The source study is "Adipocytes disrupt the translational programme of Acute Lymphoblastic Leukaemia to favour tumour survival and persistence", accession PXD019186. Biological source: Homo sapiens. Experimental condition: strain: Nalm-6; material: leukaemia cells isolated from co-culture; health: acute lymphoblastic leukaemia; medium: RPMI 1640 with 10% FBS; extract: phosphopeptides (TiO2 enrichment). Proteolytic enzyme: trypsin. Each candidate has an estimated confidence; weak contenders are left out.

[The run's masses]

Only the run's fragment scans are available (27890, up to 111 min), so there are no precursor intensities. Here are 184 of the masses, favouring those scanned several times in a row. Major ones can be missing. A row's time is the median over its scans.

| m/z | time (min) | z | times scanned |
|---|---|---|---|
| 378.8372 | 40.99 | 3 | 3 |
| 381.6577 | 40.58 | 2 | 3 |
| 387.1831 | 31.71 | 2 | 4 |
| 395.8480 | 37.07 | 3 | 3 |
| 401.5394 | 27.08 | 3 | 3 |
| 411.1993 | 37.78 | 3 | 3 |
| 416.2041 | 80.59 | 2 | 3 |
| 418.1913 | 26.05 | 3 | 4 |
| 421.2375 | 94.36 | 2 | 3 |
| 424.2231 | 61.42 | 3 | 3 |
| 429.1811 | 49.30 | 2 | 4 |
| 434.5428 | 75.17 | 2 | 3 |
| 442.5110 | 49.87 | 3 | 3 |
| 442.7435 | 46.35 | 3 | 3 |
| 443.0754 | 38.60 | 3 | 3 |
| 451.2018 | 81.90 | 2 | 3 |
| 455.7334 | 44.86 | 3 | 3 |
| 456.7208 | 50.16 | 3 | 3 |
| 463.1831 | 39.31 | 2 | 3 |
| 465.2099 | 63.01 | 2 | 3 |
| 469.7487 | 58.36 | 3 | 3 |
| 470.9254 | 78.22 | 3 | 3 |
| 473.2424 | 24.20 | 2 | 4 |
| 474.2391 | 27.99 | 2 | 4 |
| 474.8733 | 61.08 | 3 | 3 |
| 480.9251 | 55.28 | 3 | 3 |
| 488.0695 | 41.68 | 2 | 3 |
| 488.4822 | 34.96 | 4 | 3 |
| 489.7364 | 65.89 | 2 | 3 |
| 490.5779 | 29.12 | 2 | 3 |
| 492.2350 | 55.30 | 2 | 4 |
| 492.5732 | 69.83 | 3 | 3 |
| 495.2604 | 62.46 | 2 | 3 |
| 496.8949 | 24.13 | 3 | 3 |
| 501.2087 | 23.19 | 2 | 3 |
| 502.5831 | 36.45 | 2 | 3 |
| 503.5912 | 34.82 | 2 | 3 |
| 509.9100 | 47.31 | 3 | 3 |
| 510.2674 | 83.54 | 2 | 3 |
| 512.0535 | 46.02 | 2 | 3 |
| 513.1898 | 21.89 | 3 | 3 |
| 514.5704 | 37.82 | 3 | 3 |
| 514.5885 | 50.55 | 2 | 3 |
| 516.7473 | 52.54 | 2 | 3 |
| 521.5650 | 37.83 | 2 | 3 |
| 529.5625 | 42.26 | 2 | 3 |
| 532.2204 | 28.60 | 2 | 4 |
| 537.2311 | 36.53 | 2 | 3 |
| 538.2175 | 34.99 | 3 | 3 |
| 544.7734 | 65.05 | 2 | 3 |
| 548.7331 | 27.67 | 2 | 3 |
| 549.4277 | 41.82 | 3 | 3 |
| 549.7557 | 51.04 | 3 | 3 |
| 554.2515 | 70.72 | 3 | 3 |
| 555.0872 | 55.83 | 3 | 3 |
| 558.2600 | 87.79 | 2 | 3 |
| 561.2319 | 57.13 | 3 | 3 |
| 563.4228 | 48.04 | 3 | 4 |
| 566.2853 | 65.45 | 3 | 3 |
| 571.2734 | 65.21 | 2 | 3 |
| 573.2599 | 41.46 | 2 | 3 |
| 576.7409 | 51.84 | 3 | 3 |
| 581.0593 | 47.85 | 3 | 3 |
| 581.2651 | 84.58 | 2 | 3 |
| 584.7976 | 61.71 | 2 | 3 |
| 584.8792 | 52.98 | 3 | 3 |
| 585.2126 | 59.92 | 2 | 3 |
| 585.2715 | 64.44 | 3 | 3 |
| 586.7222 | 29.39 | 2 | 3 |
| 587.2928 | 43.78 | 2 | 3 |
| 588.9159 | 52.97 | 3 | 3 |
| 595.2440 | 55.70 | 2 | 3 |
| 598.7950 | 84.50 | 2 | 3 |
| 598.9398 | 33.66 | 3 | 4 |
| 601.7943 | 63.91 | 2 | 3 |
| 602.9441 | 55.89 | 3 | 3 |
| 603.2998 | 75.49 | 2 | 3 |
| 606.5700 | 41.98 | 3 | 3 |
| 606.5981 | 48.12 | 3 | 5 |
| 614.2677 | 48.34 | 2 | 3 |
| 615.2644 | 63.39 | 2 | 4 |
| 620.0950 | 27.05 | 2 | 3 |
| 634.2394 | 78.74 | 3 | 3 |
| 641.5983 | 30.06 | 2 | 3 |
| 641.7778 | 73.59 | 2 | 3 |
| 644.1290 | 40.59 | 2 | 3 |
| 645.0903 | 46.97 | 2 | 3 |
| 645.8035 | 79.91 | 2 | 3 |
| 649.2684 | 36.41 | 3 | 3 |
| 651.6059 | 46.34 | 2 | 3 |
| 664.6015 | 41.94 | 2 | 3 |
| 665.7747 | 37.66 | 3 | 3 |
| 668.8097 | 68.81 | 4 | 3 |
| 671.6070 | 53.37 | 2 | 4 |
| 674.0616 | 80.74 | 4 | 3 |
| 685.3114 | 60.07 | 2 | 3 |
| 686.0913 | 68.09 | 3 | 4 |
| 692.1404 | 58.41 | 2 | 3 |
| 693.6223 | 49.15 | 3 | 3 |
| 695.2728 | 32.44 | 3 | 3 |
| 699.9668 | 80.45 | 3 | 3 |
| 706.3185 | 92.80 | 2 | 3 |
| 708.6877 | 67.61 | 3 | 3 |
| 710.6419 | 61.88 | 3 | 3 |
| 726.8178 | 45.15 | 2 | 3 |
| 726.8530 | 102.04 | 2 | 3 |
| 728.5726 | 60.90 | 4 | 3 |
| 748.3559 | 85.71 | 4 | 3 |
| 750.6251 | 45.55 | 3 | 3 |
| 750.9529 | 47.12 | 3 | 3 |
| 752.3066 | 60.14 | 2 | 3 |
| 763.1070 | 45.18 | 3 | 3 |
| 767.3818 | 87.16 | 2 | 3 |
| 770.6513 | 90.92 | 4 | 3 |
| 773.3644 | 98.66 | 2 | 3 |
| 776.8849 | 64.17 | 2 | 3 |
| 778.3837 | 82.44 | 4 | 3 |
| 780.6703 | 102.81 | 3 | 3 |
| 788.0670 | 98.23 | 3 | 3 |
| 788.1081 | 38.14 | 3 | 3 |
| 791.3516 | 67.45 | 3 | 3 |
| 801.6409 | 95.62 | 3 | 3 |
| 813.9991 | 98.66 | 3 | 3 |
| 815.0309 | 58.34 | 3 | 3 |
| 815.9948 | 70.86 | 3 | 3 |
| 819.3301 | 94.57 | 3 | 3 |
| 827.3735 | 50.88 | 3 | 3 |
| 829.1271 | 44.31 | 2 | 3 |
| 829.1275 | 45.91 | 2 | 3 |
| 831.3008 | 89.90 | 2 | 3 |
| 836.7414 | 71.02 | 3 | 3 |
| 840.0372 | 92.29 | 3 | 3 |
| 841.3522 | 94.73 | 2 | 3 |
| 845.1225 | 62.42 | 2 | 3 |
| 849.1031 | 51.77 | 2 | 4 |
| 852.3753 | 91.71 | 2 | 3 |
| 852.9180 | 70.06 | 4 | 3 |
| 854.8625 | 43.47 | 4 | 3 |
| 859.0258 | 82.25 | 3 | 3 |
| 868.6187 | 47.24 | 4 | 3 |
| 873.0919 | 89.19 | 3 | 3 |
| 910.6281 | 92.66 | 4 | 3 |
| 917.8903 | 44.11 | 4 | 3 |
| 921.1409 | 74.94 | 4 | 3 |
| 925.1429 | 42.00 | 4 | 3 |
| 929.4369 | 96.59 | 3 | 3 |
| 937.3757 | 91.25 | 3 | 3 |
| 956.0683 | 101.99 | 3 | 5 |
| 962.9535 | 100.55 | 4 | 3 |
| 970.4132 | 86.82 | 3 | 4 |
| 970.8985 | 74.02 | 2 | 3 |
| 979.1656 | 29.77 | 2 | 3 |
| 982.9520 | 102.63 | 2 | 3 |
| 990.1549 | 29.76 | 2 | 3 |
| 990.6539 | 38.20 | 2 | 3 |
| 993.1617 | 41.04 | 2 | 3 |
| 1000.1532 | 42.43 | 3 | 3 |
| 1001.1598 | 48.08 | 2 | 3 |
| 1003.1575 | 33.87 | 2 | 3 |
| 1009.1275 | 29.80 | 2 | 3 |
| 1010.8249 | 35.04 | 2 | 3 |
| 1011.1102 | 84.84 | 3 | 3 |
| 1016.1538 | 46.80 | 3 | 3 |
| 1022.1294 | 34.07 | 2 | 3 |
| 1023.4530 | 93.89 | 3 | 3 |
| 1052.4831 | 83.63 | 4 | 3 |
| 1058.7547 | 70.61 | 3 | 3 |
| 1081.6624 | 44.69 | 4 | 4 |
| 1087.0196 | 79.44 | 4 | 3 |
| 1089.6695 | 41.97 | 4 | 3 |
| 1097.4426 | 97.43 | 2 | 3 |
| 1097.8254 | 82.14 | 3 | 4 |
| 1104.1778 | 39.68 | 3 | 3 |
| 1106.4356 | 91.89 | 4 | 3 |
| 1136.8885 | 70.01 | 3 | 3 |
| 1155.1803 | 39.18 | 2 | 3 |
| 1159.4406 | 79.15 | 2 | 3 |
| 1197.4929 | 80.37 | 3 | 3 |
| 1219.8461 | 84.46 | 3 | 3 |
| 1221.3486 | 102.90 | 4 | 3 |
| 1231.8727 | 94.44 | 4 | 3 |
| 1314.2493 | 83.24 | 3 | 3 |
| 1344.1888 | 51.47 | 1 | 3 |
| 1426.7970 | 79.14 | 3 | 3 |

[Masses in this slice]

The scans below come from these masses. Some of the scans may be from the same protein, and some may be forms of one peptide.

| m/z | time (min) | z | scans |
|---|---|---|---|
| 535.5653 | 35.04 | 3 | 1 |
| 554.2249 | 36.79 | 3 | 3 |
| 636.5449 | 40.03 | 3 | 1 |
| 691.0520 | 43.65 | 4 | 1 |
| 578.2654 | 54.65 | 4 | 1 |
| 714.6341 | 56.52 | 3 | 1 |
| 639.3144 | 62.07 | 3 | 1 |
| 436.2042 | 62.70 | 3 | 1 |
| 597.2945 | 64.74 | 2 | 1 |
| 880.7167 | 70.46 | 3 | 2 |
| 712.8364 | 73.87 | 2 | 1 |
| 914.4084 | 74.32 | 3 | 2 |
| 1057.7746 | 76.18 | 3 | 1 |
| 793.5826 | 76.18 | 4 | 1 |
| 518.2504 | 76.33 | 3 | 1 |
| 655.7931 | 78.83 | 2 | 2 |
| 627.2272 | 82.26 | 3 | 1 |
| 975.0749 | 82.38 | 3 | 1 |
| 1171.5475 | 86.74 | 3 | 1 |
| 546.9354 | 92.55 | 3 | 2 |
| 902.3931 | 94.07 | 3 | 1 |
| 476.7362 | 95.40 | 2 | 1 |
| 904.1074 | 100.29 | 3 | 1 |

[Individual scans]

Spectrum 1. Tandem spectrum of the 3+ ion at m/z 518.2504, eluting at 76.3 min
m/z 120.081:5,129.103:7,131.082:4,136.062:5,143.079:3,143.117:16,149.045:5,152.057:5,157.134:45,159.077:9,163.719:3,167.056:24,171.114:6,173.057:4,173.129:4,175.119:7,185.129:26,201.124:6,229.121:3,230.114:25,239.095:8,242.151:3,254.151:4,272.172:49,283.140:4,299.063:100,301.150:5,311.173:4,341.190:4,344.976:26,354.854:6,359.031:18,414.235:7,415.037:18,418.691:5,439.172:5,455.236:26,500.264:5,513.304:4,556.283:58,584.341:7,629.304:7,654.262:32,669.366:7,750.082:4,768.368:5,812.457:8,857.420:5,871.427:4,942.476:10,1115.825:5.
Possible sequences:
1) ALSAAVADSLTNS(ph)PR: 99%
Source protein: Genetic suppressor element 1 (GSE1, Q14687)
Fragment ions:
ion	m/z
int. SA-28	131.082
int. AV-28	143.117
a2	157.134
int. SA	159.077
int. AV	171.114
int. LS-28	173.129
y1	175.119
b2	185.129
int. LS	201.124
int. SAA	230.114
int. AAV	242.151
b3-18	254.151
y2	272.172
y3-98	341.190
b5	414.235
y7-18^2	418.691
y3	439.172
y4-98	455.236
b6	513.304
y5-98	556.283
b7	584.341
y5	654.262
y6-98	669.366
y8-98	871.427

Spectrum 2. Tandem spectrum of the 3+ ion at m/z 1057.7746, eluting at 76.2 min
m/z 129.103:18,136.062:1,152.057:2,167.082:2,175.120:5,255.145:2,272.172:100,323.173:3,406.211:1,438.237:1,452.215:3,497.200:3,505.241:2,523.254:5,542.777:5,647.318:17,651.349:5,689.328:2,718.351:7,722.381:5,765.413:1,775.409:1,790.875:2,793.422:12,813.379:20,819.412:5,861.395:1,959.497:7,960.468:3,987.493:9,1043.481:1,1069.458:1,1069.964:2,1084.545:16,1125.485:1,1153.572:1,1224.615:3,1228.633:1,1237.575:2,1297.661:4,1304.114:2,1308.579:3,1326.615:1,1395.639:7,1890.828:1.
Possible sequences:
1) AAKPGPAEAPS(ph)PTAS(ph)PSGDAS(ph)PPATAPYDPR: 85%
Source protein: Zinc finger CCCH domain-containing protein 4 (ZC3H4, Q9UPT8)
Fragment ions:
ion	m/z
y1	175.120
y2-17	255.145
y2	272.172
int. PGPA	323.173
int. PPATA	438.237
int. PGPAE	452.215
int. PGPAEA	523.254
y10^2	542.777
y5	647.318
y6	718.351
b8	722.381
b9-18	775.409
y16-98^2	790.875
b9	793.422
b11-98	959.497
y9	987.493
y10	1084.545
y11-98	1153.572
y12-98	1224.615
b14-98	1228.633
b13-18	1237.575
b14	1326.615
b15-98	1395.639

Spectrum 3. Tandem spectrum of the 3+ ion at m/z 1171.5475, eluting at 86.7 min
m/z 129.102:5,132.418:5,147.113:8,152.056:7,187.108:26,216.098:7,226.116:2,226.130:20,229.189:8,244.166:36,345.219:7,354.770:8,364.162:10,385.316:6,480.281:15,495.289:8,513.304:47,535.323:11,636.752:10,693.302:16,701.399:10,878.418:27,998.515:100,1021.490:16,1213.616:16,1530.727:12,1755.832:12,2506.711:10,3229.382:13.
Possible sequences:
1) SQEELS(ph)PSPPLLNPSTPQSTESQPTTGEPATPK: 45%
2) SQEELSPS(ph)PPLLNPSTPQSTESQPTTGEPATPK: 30%
3) SQEELSPSPPLLNPST(ph)PQSTESQPTTGEPATPK: 5%
Source protein: MSL complex subunit 3 (MSL3, Q8N5Y2)
Fragment ions (best match):
ion	m/z
y1-18	129.102
y1	147.113
b2	216.098
y2	244.166
y3	345.219
y5-18	495.289
y5	513.304
int. PPLLN	535.323
y17^2	878.418
y10	998.515
y12	1213.616
y15	1530.727
y17	1755.832

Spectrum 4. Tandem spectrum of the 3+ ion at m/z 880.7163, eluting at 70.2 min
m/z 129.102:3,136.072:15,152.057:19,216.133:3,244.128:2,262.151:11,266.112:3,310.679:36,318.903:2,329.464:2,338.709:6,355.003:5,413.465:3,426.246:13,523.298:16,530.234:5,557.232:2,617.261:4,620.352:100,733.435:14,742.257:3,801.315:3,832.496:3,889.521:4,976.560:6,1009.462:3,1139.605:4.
Possible sequences:
1) HAASYSS(ph)DSENQGSYSGVIPPPPGR: 40%
2) HAASYSSDSENQGS(ph)YSGVIPPPPGR: 20%
3) HAASYSSDS(ph)ENQGSYSGVIPPPPGR: 20%
4) HAASYS(ph)SDSENQGSYSGVIPPPPGR: 5%
Source protein: RalBP1-associated Eps domain-containing protein 1 (REPS1, Q96D71)
Fragment ions (best match):
ion	m/z
int. SGV	244.128
y5^2	262.151
y6^2	310.679
y4	426.246
y5	523.298
b5	530.234
b6	617.261
y6	620.352
y7	733.435
b14-18^2	742.257
b8-98	801.315
y8	832.496
y9	889.521
y10	976.560
y11	1139.605

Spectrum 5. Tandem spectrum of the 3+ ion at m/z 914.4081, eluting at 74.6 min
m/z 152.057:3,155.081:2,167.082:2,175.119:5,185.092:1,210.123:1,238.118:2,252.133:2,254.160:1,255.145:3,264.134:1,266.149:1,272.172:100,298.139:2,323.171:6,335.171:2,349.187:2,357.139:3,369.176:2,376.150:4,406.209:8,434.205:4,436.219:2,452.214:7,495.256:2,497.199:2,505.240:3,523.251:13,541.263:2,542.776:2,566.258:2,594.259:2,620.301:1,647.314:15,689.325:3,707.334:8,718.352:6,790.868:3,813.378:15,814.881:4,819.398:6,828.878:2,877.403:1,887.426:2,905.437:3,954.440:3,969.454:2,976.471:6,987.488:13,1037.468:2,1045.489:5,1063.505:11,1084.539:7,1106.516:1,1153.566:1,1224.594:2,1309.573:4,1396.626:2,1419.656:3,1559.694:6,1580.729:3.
Relative to scan 2, this peptide measures about 430.10 Da lighter. Recurring here: scan 2's y1, y2, y5, y6, y9, y10 and y10^2.
Possible sequences:
1) PGPAEAPSPTASPSGDAS(ph)PPATAPYDPR: 98%
Source protein: Zinc finger CCCH domain-containing protein 4 (ZC3H4, Q9UPT8)
Fragment ions:
ion	m/z
b2	155.081
int. PS-18	167.082
y1	175.119
int. PS	185.092
b3	252.133
y2-18	254.160
y2-17	255.145
int. PPA	266.149
y2	272.172
int. PAE	298.139
b4	323.171
int. PSGD	357.139
int. PAEA	369.176
int. PYD	376.150
b5-18	434.205
b5	452.214
a6	495.256
b6-18	505.240
b6	523.251
int. PSPTAS	541.263
y10^2	542.776
b7	620.301
y5	647.314
b8-18	689.325
b8	707.334
y6	718.352
y16-98^2	790.868
y7	819.398
b10-18	887.426
b10	905.437
b11	976.471
y9	987.488
b12-18	1045.489
b12	1063.505
y10	1084.539
y11-98	1153.566
y12-98	1224.594
b18-98	1559.694
y16-98	1580.729

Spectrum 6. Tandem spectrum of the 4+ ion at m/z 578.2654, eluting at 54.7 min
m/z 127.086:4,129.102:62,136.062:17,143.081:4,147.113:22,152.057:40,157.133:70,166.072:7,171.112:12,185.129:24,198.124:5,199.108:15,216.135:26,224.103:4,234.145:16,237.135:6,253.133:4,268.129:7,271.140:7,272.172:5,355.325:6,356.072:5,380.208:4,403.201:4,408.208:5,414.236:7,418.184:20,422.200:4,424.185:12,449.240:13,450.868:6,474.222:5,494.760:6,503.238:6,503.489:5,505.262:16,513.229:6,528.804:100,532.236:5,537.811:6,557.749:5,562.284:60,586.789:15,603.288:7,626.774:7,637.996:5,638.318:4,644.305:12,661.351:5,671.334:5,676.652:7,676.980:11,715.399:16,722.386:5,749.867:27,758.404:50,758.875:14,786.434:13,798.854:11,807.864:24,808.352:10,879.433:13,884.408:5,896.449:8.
Possible sequences:
1) ALPTSKPEGS(ph)LHSS(ph)PVGPSSSK: 35%
2) ALPTSKPEGSLHS(ph)S(ph)PVGPSSSK: 35%
3) ALPTSKPEGS(ph)LHS(ph)SPVGPSSSK: 10%
Source protein: Zinc finger CCCH domain-containing protein 4 (ZC3H4, Q9UPT8), if the peptide is right
Fragment ions (best match):
ion	m/z
y1-18	129.102
y1	147.113
a2	157.133
b2	185.129
y2-18	216.135
y2	234.145
y5^2	253.133
y4	408.208
int. PTSK	414.236
y5	505.262
y20^4	532.236
y6	562.284
y7	661.351
y8	758.404
y16-98^2	807.864

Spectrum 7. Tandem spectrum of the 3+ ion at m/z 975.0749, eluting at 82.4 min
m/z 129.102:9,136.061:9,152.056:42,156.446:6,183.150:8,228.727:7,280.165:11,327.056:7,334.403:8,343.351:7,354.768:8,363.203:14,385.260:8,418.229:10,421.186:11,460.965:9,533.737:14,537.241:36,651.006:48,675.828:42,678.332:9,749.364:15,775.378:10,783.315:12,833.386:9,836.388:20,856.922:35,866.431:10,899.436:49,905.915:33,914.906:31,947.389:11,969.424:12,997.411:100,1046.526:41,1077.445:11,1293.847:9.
Possible sequences:
1) GGPTSHPS(ph)PVPPPASS(ph)PS(ph)PLSGSALC(cam)GGK: 35%
2) GGPTSHPS(ph)PVPPPAS(ph)SPS(ph)PLSGSALC(cam)GGK: 10%
3) GGPTSHPS(ph)PVPPPAS(ph)S(ph)PSPLSGSALC(cam)GGK: 10%
Source protein: Transcription initiation factor TFIID subunit 6 (TAF6, P49848), if the peptide is right
Fragment ions (best match):
ion	m/z
y1-18	129.102
int. PPPA	363.203
y4	421.186
b6	537.241
y8	749.364
y9	836.388
b10-98	899.436
b10	997.411
y11	1046.526

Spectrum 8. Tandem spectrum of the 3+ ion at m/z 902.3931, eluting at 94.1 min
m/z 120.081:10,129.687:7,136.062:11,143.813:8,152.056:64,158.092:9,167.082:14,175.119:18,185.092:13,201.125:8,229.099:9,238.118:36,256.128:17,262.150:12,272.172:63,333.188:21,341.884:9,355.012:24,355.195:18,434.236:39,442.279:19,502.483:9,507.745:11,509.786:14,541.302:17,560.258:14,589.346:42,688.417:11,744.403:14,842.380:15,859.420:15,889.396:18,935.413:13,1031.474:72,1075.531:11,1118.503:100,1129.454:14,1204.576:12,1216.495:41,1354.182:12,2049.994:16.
Possible sequences:
1) VTTEEFEAPMPSAVSGDDS(ph)QLTASR: 90%
Source protein: Biorientation of chromosomes in cell division protein 1-like 1 (BOD1L1, Q8NFC6)
Fragment ions:
ion	m/z
Imm-F	120.081
y1-17	158.092
int. PS-18	167.082
y1	175.119
int. PS	185.092
b2	201.125
int. PM	229.099
int. PSA-18	238.118
int. PSA	256.128
y2	262.150
y3	333.188
y4	434.236
b5	560.258
y7-98	744.403
y7	842.380
y8-98	859.420
b8-18	889.396
y18^2	935.413
y10-98	1031.474
y11-98	1118.503
y10	1129.454
y11	1216.495

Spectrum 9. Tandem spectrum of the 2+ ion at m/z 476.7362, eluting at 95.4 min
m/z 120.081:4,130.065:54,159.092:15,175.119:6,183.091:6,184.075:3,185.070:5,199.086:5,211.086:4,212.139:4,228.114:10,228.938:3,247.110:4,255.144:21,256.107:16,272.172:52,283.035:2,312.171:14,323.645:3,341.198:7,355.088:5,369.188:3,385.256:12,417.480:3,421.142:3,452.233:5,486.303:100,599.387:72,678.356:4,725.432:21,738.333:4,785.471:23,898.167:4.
Possible sequences:
1) S(ph)WITIPR: 99%
Source protein: Centromere protein C (CENPC, Q03188)
Fragment ions:
ion	m/z
Imm-W	159.092
y1	175.119
y2-17	255.144
b2-98	256.107
y2	272.172
b3-98	369.188
y3	385.256
y4	486.303
y5	599.387
y6	785.471

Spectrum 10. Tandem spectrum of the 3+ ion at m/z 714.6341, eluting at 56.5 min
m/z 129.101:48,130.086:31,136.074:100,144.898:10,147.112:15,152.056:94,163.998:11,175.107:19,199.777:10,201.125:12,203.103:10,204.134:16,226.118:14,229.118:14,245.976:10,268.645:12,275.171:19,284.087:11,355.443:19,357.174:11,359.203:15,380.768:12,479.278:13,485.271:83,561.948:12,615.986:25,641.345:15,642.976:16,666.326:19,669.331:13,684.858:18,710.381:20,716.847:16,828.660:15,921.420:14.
Possible sequences: none found

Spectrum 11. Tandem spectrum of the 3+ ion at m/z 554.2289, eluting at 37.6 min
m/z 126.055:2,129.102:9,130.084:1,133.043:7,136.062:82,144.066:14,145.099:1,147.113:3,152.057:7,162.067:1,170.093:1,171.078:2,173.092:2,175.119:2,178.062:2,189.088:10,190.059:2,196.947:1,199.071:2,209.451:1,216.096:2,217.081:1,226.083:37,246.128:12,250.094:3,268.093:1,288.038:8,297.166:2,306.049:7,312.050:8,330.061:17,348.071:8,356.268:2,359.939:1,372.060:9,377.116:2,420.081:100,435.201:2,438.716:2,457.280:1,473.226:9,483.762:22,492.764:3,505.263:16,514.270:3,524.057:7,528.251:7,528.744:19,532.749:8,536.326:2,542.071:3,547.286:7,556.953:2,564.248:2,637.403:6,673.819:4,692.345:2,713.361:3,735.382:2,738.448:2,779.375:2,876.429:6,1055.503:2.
Possible sequences:
1) DTC(cam)IQS(ph)PSKEC(cam)QK: 90%
Source protein: Centromere protein C (CENPC, Q03188)
Fragment ions:
ion	m/z
y1-18	129.102
y1-17	130.084
Imm-C(cam)	133.043
y1	147.113
a2	189.088
b2-18	199.071
b2	217.081
b3	377.116
y3	435.201
y7^2	438.716
y8-98^2	473.226
y4	564.248
y11-98^2	673.819
y5	692.345
y6	779.375
y7	876.429

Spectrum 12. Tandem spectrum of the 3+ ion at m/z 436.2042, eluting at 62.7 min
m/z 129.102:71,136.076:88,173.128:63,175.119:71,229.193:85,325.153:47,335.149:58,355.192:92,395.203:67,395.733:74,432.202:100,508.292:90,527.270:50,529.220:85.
Possible sequences:
1) HSLGLT(ph)VSPC(cam)R: 55%
2) HSLGLTVS(ph)PC(cam)R: 40%
Source protein: Uncharacterized protein C14orf93 (C14orf93, Q9H972)
Fragment ions (best match):
ion	m/z
y1	175.119
y2	335.149
b4	395.203
y3	432.202
b5	508.292

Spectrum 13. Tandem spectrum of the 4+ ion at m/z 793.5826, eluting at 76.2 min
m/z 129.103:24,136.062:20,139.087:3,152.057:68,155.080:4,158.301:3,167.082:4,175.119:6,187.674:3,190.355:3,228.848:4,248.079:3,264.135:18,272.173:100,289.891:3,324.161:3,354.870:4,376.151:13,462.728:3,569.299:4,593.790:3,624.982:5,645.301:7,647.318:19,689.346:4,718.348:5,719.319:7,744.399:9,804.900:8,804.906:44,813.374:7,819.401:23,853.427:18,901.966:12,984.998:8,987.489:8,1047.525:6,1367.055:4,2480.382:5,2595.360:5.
Possible sequences:
1) AAKPGPAEAPS(ph)PTAS(ph)PSGDAS(ph)PPATAPYDPR: 35%
2) AAKPGPAEAPS(ph)PTASPS(ph)GDAS(ph)PPATAPYDPR: 5%
Source protein: Zinc finger CCCH domain-containing protein 4 (ZC3H4, Q9UPT8), if the peptide is right
Fragment ions (best match):
ion	m/z
y1	175.119
y2	272.173
y5^2	324.161
int. PYD	376.151
y5	647.318
y6	718.348
y7	819.401
y9	987.489

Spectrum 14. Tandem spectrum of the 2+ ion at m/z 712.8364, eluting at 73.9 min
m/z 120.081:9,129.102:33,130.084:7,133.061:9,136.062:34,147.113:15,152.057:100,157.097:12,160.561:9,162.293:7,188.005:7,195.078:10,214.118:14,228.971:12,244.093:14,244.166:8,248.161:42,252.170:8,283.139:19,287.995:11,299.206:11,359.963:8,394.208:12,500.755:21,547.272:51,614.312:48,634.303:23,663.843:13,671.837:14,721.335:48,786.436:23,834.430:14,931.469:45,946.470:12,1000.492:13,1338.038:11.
Possible sequences:
1) VGGLS(ph)PLSSPSDTK: 99%
Source protein: Apoptotic chromatin condensation inducer in the nucleus (ACIN1, Q9UKV3)
Fragment ions:
ion	m/z
a2	129.102
y1-17	130.084
y1	147.113
b2	157.097
b3	214.118
y2	248.161
y10-98^2	500.755
y5	547.272
y13-98^2	614.312
y6	634.303
p-98^2	663.843
y7	721.335
y9	931.469
y10-98	1000.492

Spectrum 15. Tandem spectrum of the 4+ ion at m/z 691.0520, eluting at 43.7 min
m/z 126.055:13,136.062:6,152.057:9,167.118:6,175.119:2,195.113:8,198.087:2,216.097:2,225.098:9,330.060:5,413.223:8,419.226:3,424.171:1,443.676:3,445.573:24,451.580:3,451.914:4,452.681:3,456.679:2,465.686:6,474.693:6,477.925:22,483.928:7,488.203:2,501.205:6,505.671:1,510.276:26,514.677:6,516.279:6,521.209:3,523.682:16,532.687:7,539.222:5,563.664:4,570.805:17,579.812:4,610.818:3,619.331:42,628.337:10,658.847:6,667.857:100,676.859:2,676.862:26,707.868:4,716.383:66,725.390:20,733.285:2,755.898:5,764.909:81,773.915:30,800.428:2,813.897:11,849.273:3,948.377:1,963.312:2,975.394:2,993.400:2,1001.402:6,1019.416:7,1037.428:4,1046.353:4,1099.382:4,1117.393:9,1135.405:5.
Possible sequences:
1) SHSGTS(ph)PDNTAPPPPPPRPQPSHS(ph)R: 25%
2) SHSGTS(ph)PDNTAPPPPPPRPQPS(ph)HSR: 20%
3) SHS(ph)GTSPDNTAPPPPPPRPQPSHS(ph)R: 15%
4) SHS(ph)GTSPDNTAPPPPPPRPQPS(ph)HSR: 10%
Source protein: RalBP1-associated Eps domain-containing protein 1 (REPS1, Q96D71), if the peptide is right
Fragment ions (best match):
ion	m/z
int. PP-28	167.118
y1	175.119
int. PP	195.113
int. NT-18	198.087
int. NT	216.097
b2	225.098
b10-18^2	523.682
b10^2	532.687
b6-98	539.222
y10-98^2	570.805
y11-98^2	619.331
y12-98^2	667.857
y13-98^2	716.383
y14-98^2	764.909
y15-98^2	800.428
y14^2	813.897
b8	849.273
b9	963.312
b11-98	1037.428
b10-18	1046.353
b11-18	1117.393
b11	1135.405

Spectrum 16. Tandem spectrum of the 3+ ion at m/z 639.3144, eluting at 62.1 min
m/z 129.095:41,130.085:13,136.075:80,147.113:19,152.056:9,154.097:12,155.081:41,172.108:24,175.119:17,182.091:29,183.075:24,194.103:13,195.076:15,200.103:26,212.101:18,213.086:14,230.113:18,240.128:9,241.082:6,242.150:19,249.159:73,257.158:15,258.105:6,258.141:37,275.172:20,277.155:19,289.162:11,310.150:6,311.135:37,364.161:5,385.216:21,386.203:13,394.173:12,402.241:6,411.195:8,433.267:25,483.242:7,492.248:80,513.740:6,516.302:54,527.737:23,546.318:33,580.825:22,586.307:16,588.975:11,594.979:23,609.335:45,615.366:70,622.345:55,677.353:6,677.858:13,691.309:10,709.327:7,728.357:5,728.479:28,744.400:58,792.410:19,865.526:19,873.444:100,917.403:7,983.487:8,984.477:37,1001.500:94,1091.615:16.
Possible sequences:
1) QAQTQTS(ph)PEHLVLQQK: 90%
Source protein: Cip1-interacting zinc finger protein (CIZ1, Q9ULV3)
Fragment ions:
ion	m/z
y1-17	130.085
y1	147.113
a2	172.108
b2-18	182.091
b2-17	183.075
b2	200.103
y2-18	257.158
y2	275.172
b3-18	310.150
b3-17	311.135
int. PEH	364.161
y3-17	386.203
b4-18	411.195
y7^2	433.267
y9^2	546.318
y10-98^2	580.825
y7	865.526
y9	1091.615

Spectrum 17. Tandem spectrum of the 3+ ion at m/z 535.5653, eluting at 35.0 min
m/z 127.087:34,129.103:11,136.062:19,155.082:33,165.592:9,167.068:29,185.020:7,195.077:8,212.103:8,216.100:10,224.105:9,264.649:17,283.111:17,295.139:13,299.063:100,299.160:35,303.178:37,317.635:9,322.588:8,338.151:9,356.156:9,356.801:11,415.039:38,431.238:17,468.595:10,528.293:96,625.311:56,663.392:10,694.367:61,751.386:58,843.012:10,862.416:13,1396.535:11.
Possible sequences:
1) GPGGSQGSQGPS(ph)PQGAR: 99%
Source protein: Non-structural maintenance of chromosomes element 3 homolog (NSMCE3, Q96MG7)
Fragment ions:
ion	m/z
a2	127.087
b2	155.082
b3	212.103
int. SQ	216.100
y5^2	264.649
y6-98^2	299.160
y3	303.178
b5-18	338.151
b5	356.156
y4	431.238
y5	528.293
y7-98	694.367
y8-98	751.386

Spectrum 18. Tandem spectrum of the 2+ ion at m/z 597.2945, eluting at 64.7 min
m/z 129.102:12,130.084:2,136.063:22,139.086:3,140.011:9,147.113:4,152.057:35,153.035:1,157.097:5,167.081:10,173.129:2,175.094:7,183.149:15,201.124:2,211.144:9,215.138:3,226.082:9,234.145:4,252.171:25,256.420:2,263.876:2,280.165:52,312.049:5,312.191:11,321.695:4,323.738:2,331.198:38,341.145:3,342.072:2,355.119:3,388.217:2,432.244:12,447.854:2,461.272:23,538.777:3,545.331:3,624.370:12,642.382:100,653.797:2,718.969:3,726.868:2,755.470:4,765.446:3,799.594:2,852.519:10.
Possible sequences:
1) SSS(ph)PIPLTPSK: 95%
Source protein: MSL complex subunit 3 (MSL3, Q8N5Y2)
Fragment ions:
ion	m/z
y1-18	129.102
y1-17	130.084
y1	147.113
int. PI-28	183.149
int. PI	211.144
int. LT	215.138
y2	234.145
int. PLT	312.191
y6^2	321.695
y3	331.198
b4-98	341.145
b3	342.072
y4	432.244
y9-98^2	461.272
y5	545.331
y6-18	624.370
y6	642.382
y7	755.470
y8	852.519

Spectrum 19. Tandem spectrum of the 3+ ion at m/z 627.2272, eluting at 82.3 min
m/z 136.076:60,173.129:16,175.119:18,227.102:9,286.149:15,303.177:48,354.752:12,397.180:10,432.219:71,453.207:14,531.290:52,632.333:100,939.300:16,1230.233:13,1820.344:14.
Possible sequences:
1) YYS(ph)DS(ph)DDELTVEQR: 30%
2) Y(ph)YSDS(ph)DDELTVEQR: 15%
3) Y(ph)YS(ph)DSDDELTVEQR: 15%
4) YY(ph)S(ph)DSDDELTVEQR: 10%
Source protein: Biorientation of chromosomes in cell division protein 1-like 1 (BOD1L1, Q8NFC6), if the peptide is right
Fragment ions (best match):
ion	m/z
Imm-Y	136.076
y1	175.119
y2-17	286.149
y2	303.177
y3	432.219
y4	531.290
y5	632.333

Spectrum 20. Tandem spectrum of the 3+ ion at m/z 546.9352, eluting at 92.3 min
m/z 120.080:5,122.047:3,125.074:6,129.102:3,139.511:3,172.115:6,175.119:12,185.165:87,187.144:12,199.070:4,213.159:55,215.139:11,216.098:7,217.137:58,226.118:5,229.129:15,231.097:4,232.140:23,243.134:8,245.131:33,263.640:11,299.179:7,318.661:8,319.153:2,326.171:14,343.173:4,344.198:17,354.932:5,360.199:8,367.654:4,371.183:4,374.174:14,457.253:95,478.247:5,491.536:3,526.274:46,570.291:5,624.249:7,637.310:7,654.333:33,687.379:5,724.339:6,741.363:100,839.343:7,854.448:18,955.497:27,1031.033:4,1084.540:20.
Possible sequences:
1) LVMLETLSQS(ph)PQGR: 99%
Source protein: Poly(rC)-binding protein 1 (PCBP1, Q15365)
Fragment ions:
ion	m/z
y1	175.119
a2	185.165
int. TL-28	187.144
b2	213.159
int. TL	215.139
int. SQ	216.098
int. ML-28	217.137
int. PQ	226.118
y4^2	229.129
int. ET	231.097
y2	232.140
int. LE	243.134
int. ML	245.131
y5-98^2	263.640
y3-17	343.173
b3	344.198
y3	360.199
y6-18^2	367.654
y7-98^2	371.183
int. MLE	374.174
y4	457.253
y9-98^2	478.247
y5-98	526.274
y5	624.249
y6-98	654.333
b6	687.379
y7-98	741.363
y7	839.343
y8-98	854.448
y9-98	955.497
y10-98	1084.540

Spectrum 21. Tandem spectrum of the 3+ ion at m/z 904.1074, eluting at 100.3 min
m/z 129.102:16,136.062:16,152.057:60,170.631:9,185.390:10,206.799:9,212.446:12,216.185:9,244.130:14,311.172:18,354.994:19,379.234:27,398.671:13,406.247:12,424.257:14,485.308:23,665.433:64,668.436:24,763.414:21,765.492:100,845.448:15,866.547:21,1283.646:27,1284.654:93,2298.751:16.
Possible sequences:
1) KAS(ph)LVALPEQTAS(ph)EEETPPPLLTK as its M+1 isotope: 35%
2) KAS(ph)LVALPEQT(ph)ASEEETPPPLLTK as its M+1 isotope: 15%
3) KAS(ph)LVALPEQTASEEET(ph)PPPLLTK as its M+1 isotope: 5%
Source protein: Apoptotic chromatin condensation inducer in the nucleus (ACIN1, Q9UKV3), if the peptide is right
Fragment ions (best match):
ion	m/z
y1-18	129.102
b7-98	665.433
y6	668.436
b7	763.414
y7	765.492
y8	866.547

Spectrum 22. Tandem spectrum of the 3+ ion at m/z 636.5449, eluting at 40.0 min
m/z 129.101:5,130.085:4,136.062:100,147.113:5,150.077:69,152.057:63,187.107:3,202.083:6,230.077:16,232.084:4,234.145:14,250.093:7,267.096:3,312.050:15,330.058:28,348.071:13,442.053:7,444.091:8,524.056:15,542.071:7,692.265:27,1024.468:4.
Possible sequences:
1) NDVDDEEVHGS(ph)S(ph)DDSK: 55%
Source protein: Centromere protein C (CENPC, Q03188), if the peptide is right
Fragment ions:
ion	m/z
y1-18	129.101
y1-17	130.085
y1	147.113
a2	202.083
b2	230.077
y2	234.145

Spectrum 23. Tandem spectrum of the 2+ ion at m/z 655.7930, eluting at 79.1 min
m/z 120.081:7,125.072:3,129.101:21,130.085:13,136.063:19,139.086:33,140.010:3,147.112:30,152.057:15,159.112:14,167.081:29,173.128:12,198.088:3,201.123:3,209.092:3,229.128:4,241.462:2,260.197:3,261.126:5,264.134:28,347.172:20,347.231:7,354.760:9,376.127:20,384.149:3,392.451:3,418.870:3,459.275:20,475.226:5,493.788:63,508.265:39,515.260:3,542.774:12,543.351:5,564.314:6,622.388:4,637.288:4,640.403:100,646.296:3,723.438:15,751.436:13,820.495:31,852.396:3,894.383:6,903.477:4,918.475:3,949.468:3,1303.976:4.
Possible sequences:
1) GAS(ph)PPT(ph)PPVSIK: 99%
Source protein: Isoform 2 of Myocyte-specific enhancer factor 2B (MEF2B, Q02080-2)
Fragment ions:
ion	m/z
y1-18	129.101
y1-17	130.085
y1	147.112
int. SI-28	173.128
b3-98	198.088
int. SI	201.123
y2	260.197
y3	347.231
int. PPT(ph)	376.127
y9-98^2	459.275
y9^2	508.265
y10-98^2	542.774
y5	543.351
y6-18	622.388
y6	640.403
y7-98	723.438
y8-98	820.495
y8	918.475

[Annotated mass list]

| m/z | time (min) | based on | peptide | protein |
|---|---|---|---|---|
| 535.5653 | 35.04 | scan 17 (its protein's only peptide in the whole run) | GPGGSQGSQGPS(ph)PQGAR | NSMCE3 (rests on one peptide) |
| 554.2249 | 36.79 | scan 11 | DTC(cam)IQS(ph)PSKEC(cam)QK | CENPC |
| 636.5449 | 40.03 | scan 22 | NDVDDEEVHGS(ph)S(ph)DDSK (uncertain) | CENPC, if the peptide is right |
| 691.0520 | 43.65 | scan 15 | SHSGTS(ph)PDNTAPPPPPPRPQPSHS(ph)R (only a guess) | REPS1, if the peptide is right |
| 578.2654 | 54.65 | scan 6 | ALPTSKPEGS(ph)LHSS(ph)PVGPSSSK (only a guess) | ZC3H4, if the peptide is right |
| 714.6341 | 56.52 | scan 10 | not assigned | - |
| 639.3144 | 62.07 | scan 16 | QAQTQTS(ph)PEHLVLQQK | CIZ1 |
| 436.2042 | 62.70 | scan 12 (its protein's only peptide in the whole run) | HSLGLT(ph)VSPC(cam)R (site uncertain) | C14orf93 (rests on one peptide) |
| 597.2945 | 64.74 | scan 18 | SSS(ph)PIPLTPSK | MSL3 |
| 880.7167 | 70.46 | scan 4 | HAASYSS(ph)DSENQGSYSGVIPPPPGR (site uncertain) | REPS1 |
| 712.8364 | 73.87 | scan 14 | VGGLS(ph)PLSSPSDTK | ACIN1 |
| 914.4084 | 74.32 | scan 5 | PGPAEAPSPTASPSGDAS(ph)PPATAPYDPR | ZC3H4 |
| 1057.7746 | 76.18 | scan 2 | AAKPGPAEAPS(ph)PTAS(ph)PSGDAS(ph)PPATAPYDPR | ZC3H4 |
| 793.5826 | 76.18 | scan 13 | AAKPGPAEAPS(ph)PTAS(ph)PSGDAS(ph)PPATAPYDPR (only a guess) | ZC3H4, if the peptide is right |
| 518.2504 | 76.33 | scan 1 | ALSAAVADSLTNS(ph)PR | GSE1 |
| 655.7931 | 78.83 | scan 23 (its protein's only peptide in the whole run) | GAS(ph)PPT(ph)PPVSIK | MEF2B (rests on one peptide) |
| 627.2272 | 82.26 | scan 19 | YYS(ph)DS(ph)DDELTVEQR (only a guess) | BOD1L1, if the peptide is right |
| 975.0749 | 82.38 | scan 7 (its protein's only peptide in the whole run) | GGPTSHPS(ph)PVPPPASS(ph)PS(ph)PLSGSALC(cam)GGK (only a guess) | TAF6, if the peptide is right (rests on one peptide) |
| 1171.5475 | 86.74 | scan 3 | SQEELS(ph)PSPPLLNPSTPQSTESQPTTGEPATPK (site uncertain) | MSL3 |
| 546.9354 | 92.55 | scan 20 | LVMLETLSQS(ph)PQGR | PCBP1 |
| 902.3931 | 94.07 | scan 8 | VTTEEFEAPMPSAVSGDDS(ph)QLTASR | BOD1L1 |
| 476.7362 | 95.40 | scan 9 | S(ph)WITIPR | CENPC |
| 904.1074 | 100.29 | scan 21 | KAS(ph)LVALPEQTAS(ph)EEETPPPLLTK as its M+1 isotope (only a guess) | ACIN1, if the peptide is right |

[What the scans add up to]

- Scans 2 and 5: 2 peptides of Zinc finger CCCH domain-containing protein 4 (ZC3H4, Q9UPT8). These scans cover residues 1094-1124 of its 1303 residues. Scans 6 and 13 may belong here too.
- Scans 3 and 18: 2 peptides of MSL complex subunit 3 (MSL3, Q8N5Y2). These scans cover residues 304-336 and 398-408 of its 521 residues.
- Scans 9 and 11: 2 peptides of Centromere protein C (CENPC, Q03188). These scans cover residues 68-80 and 316-322 of its 943 residues. Scan 22 may belong here too.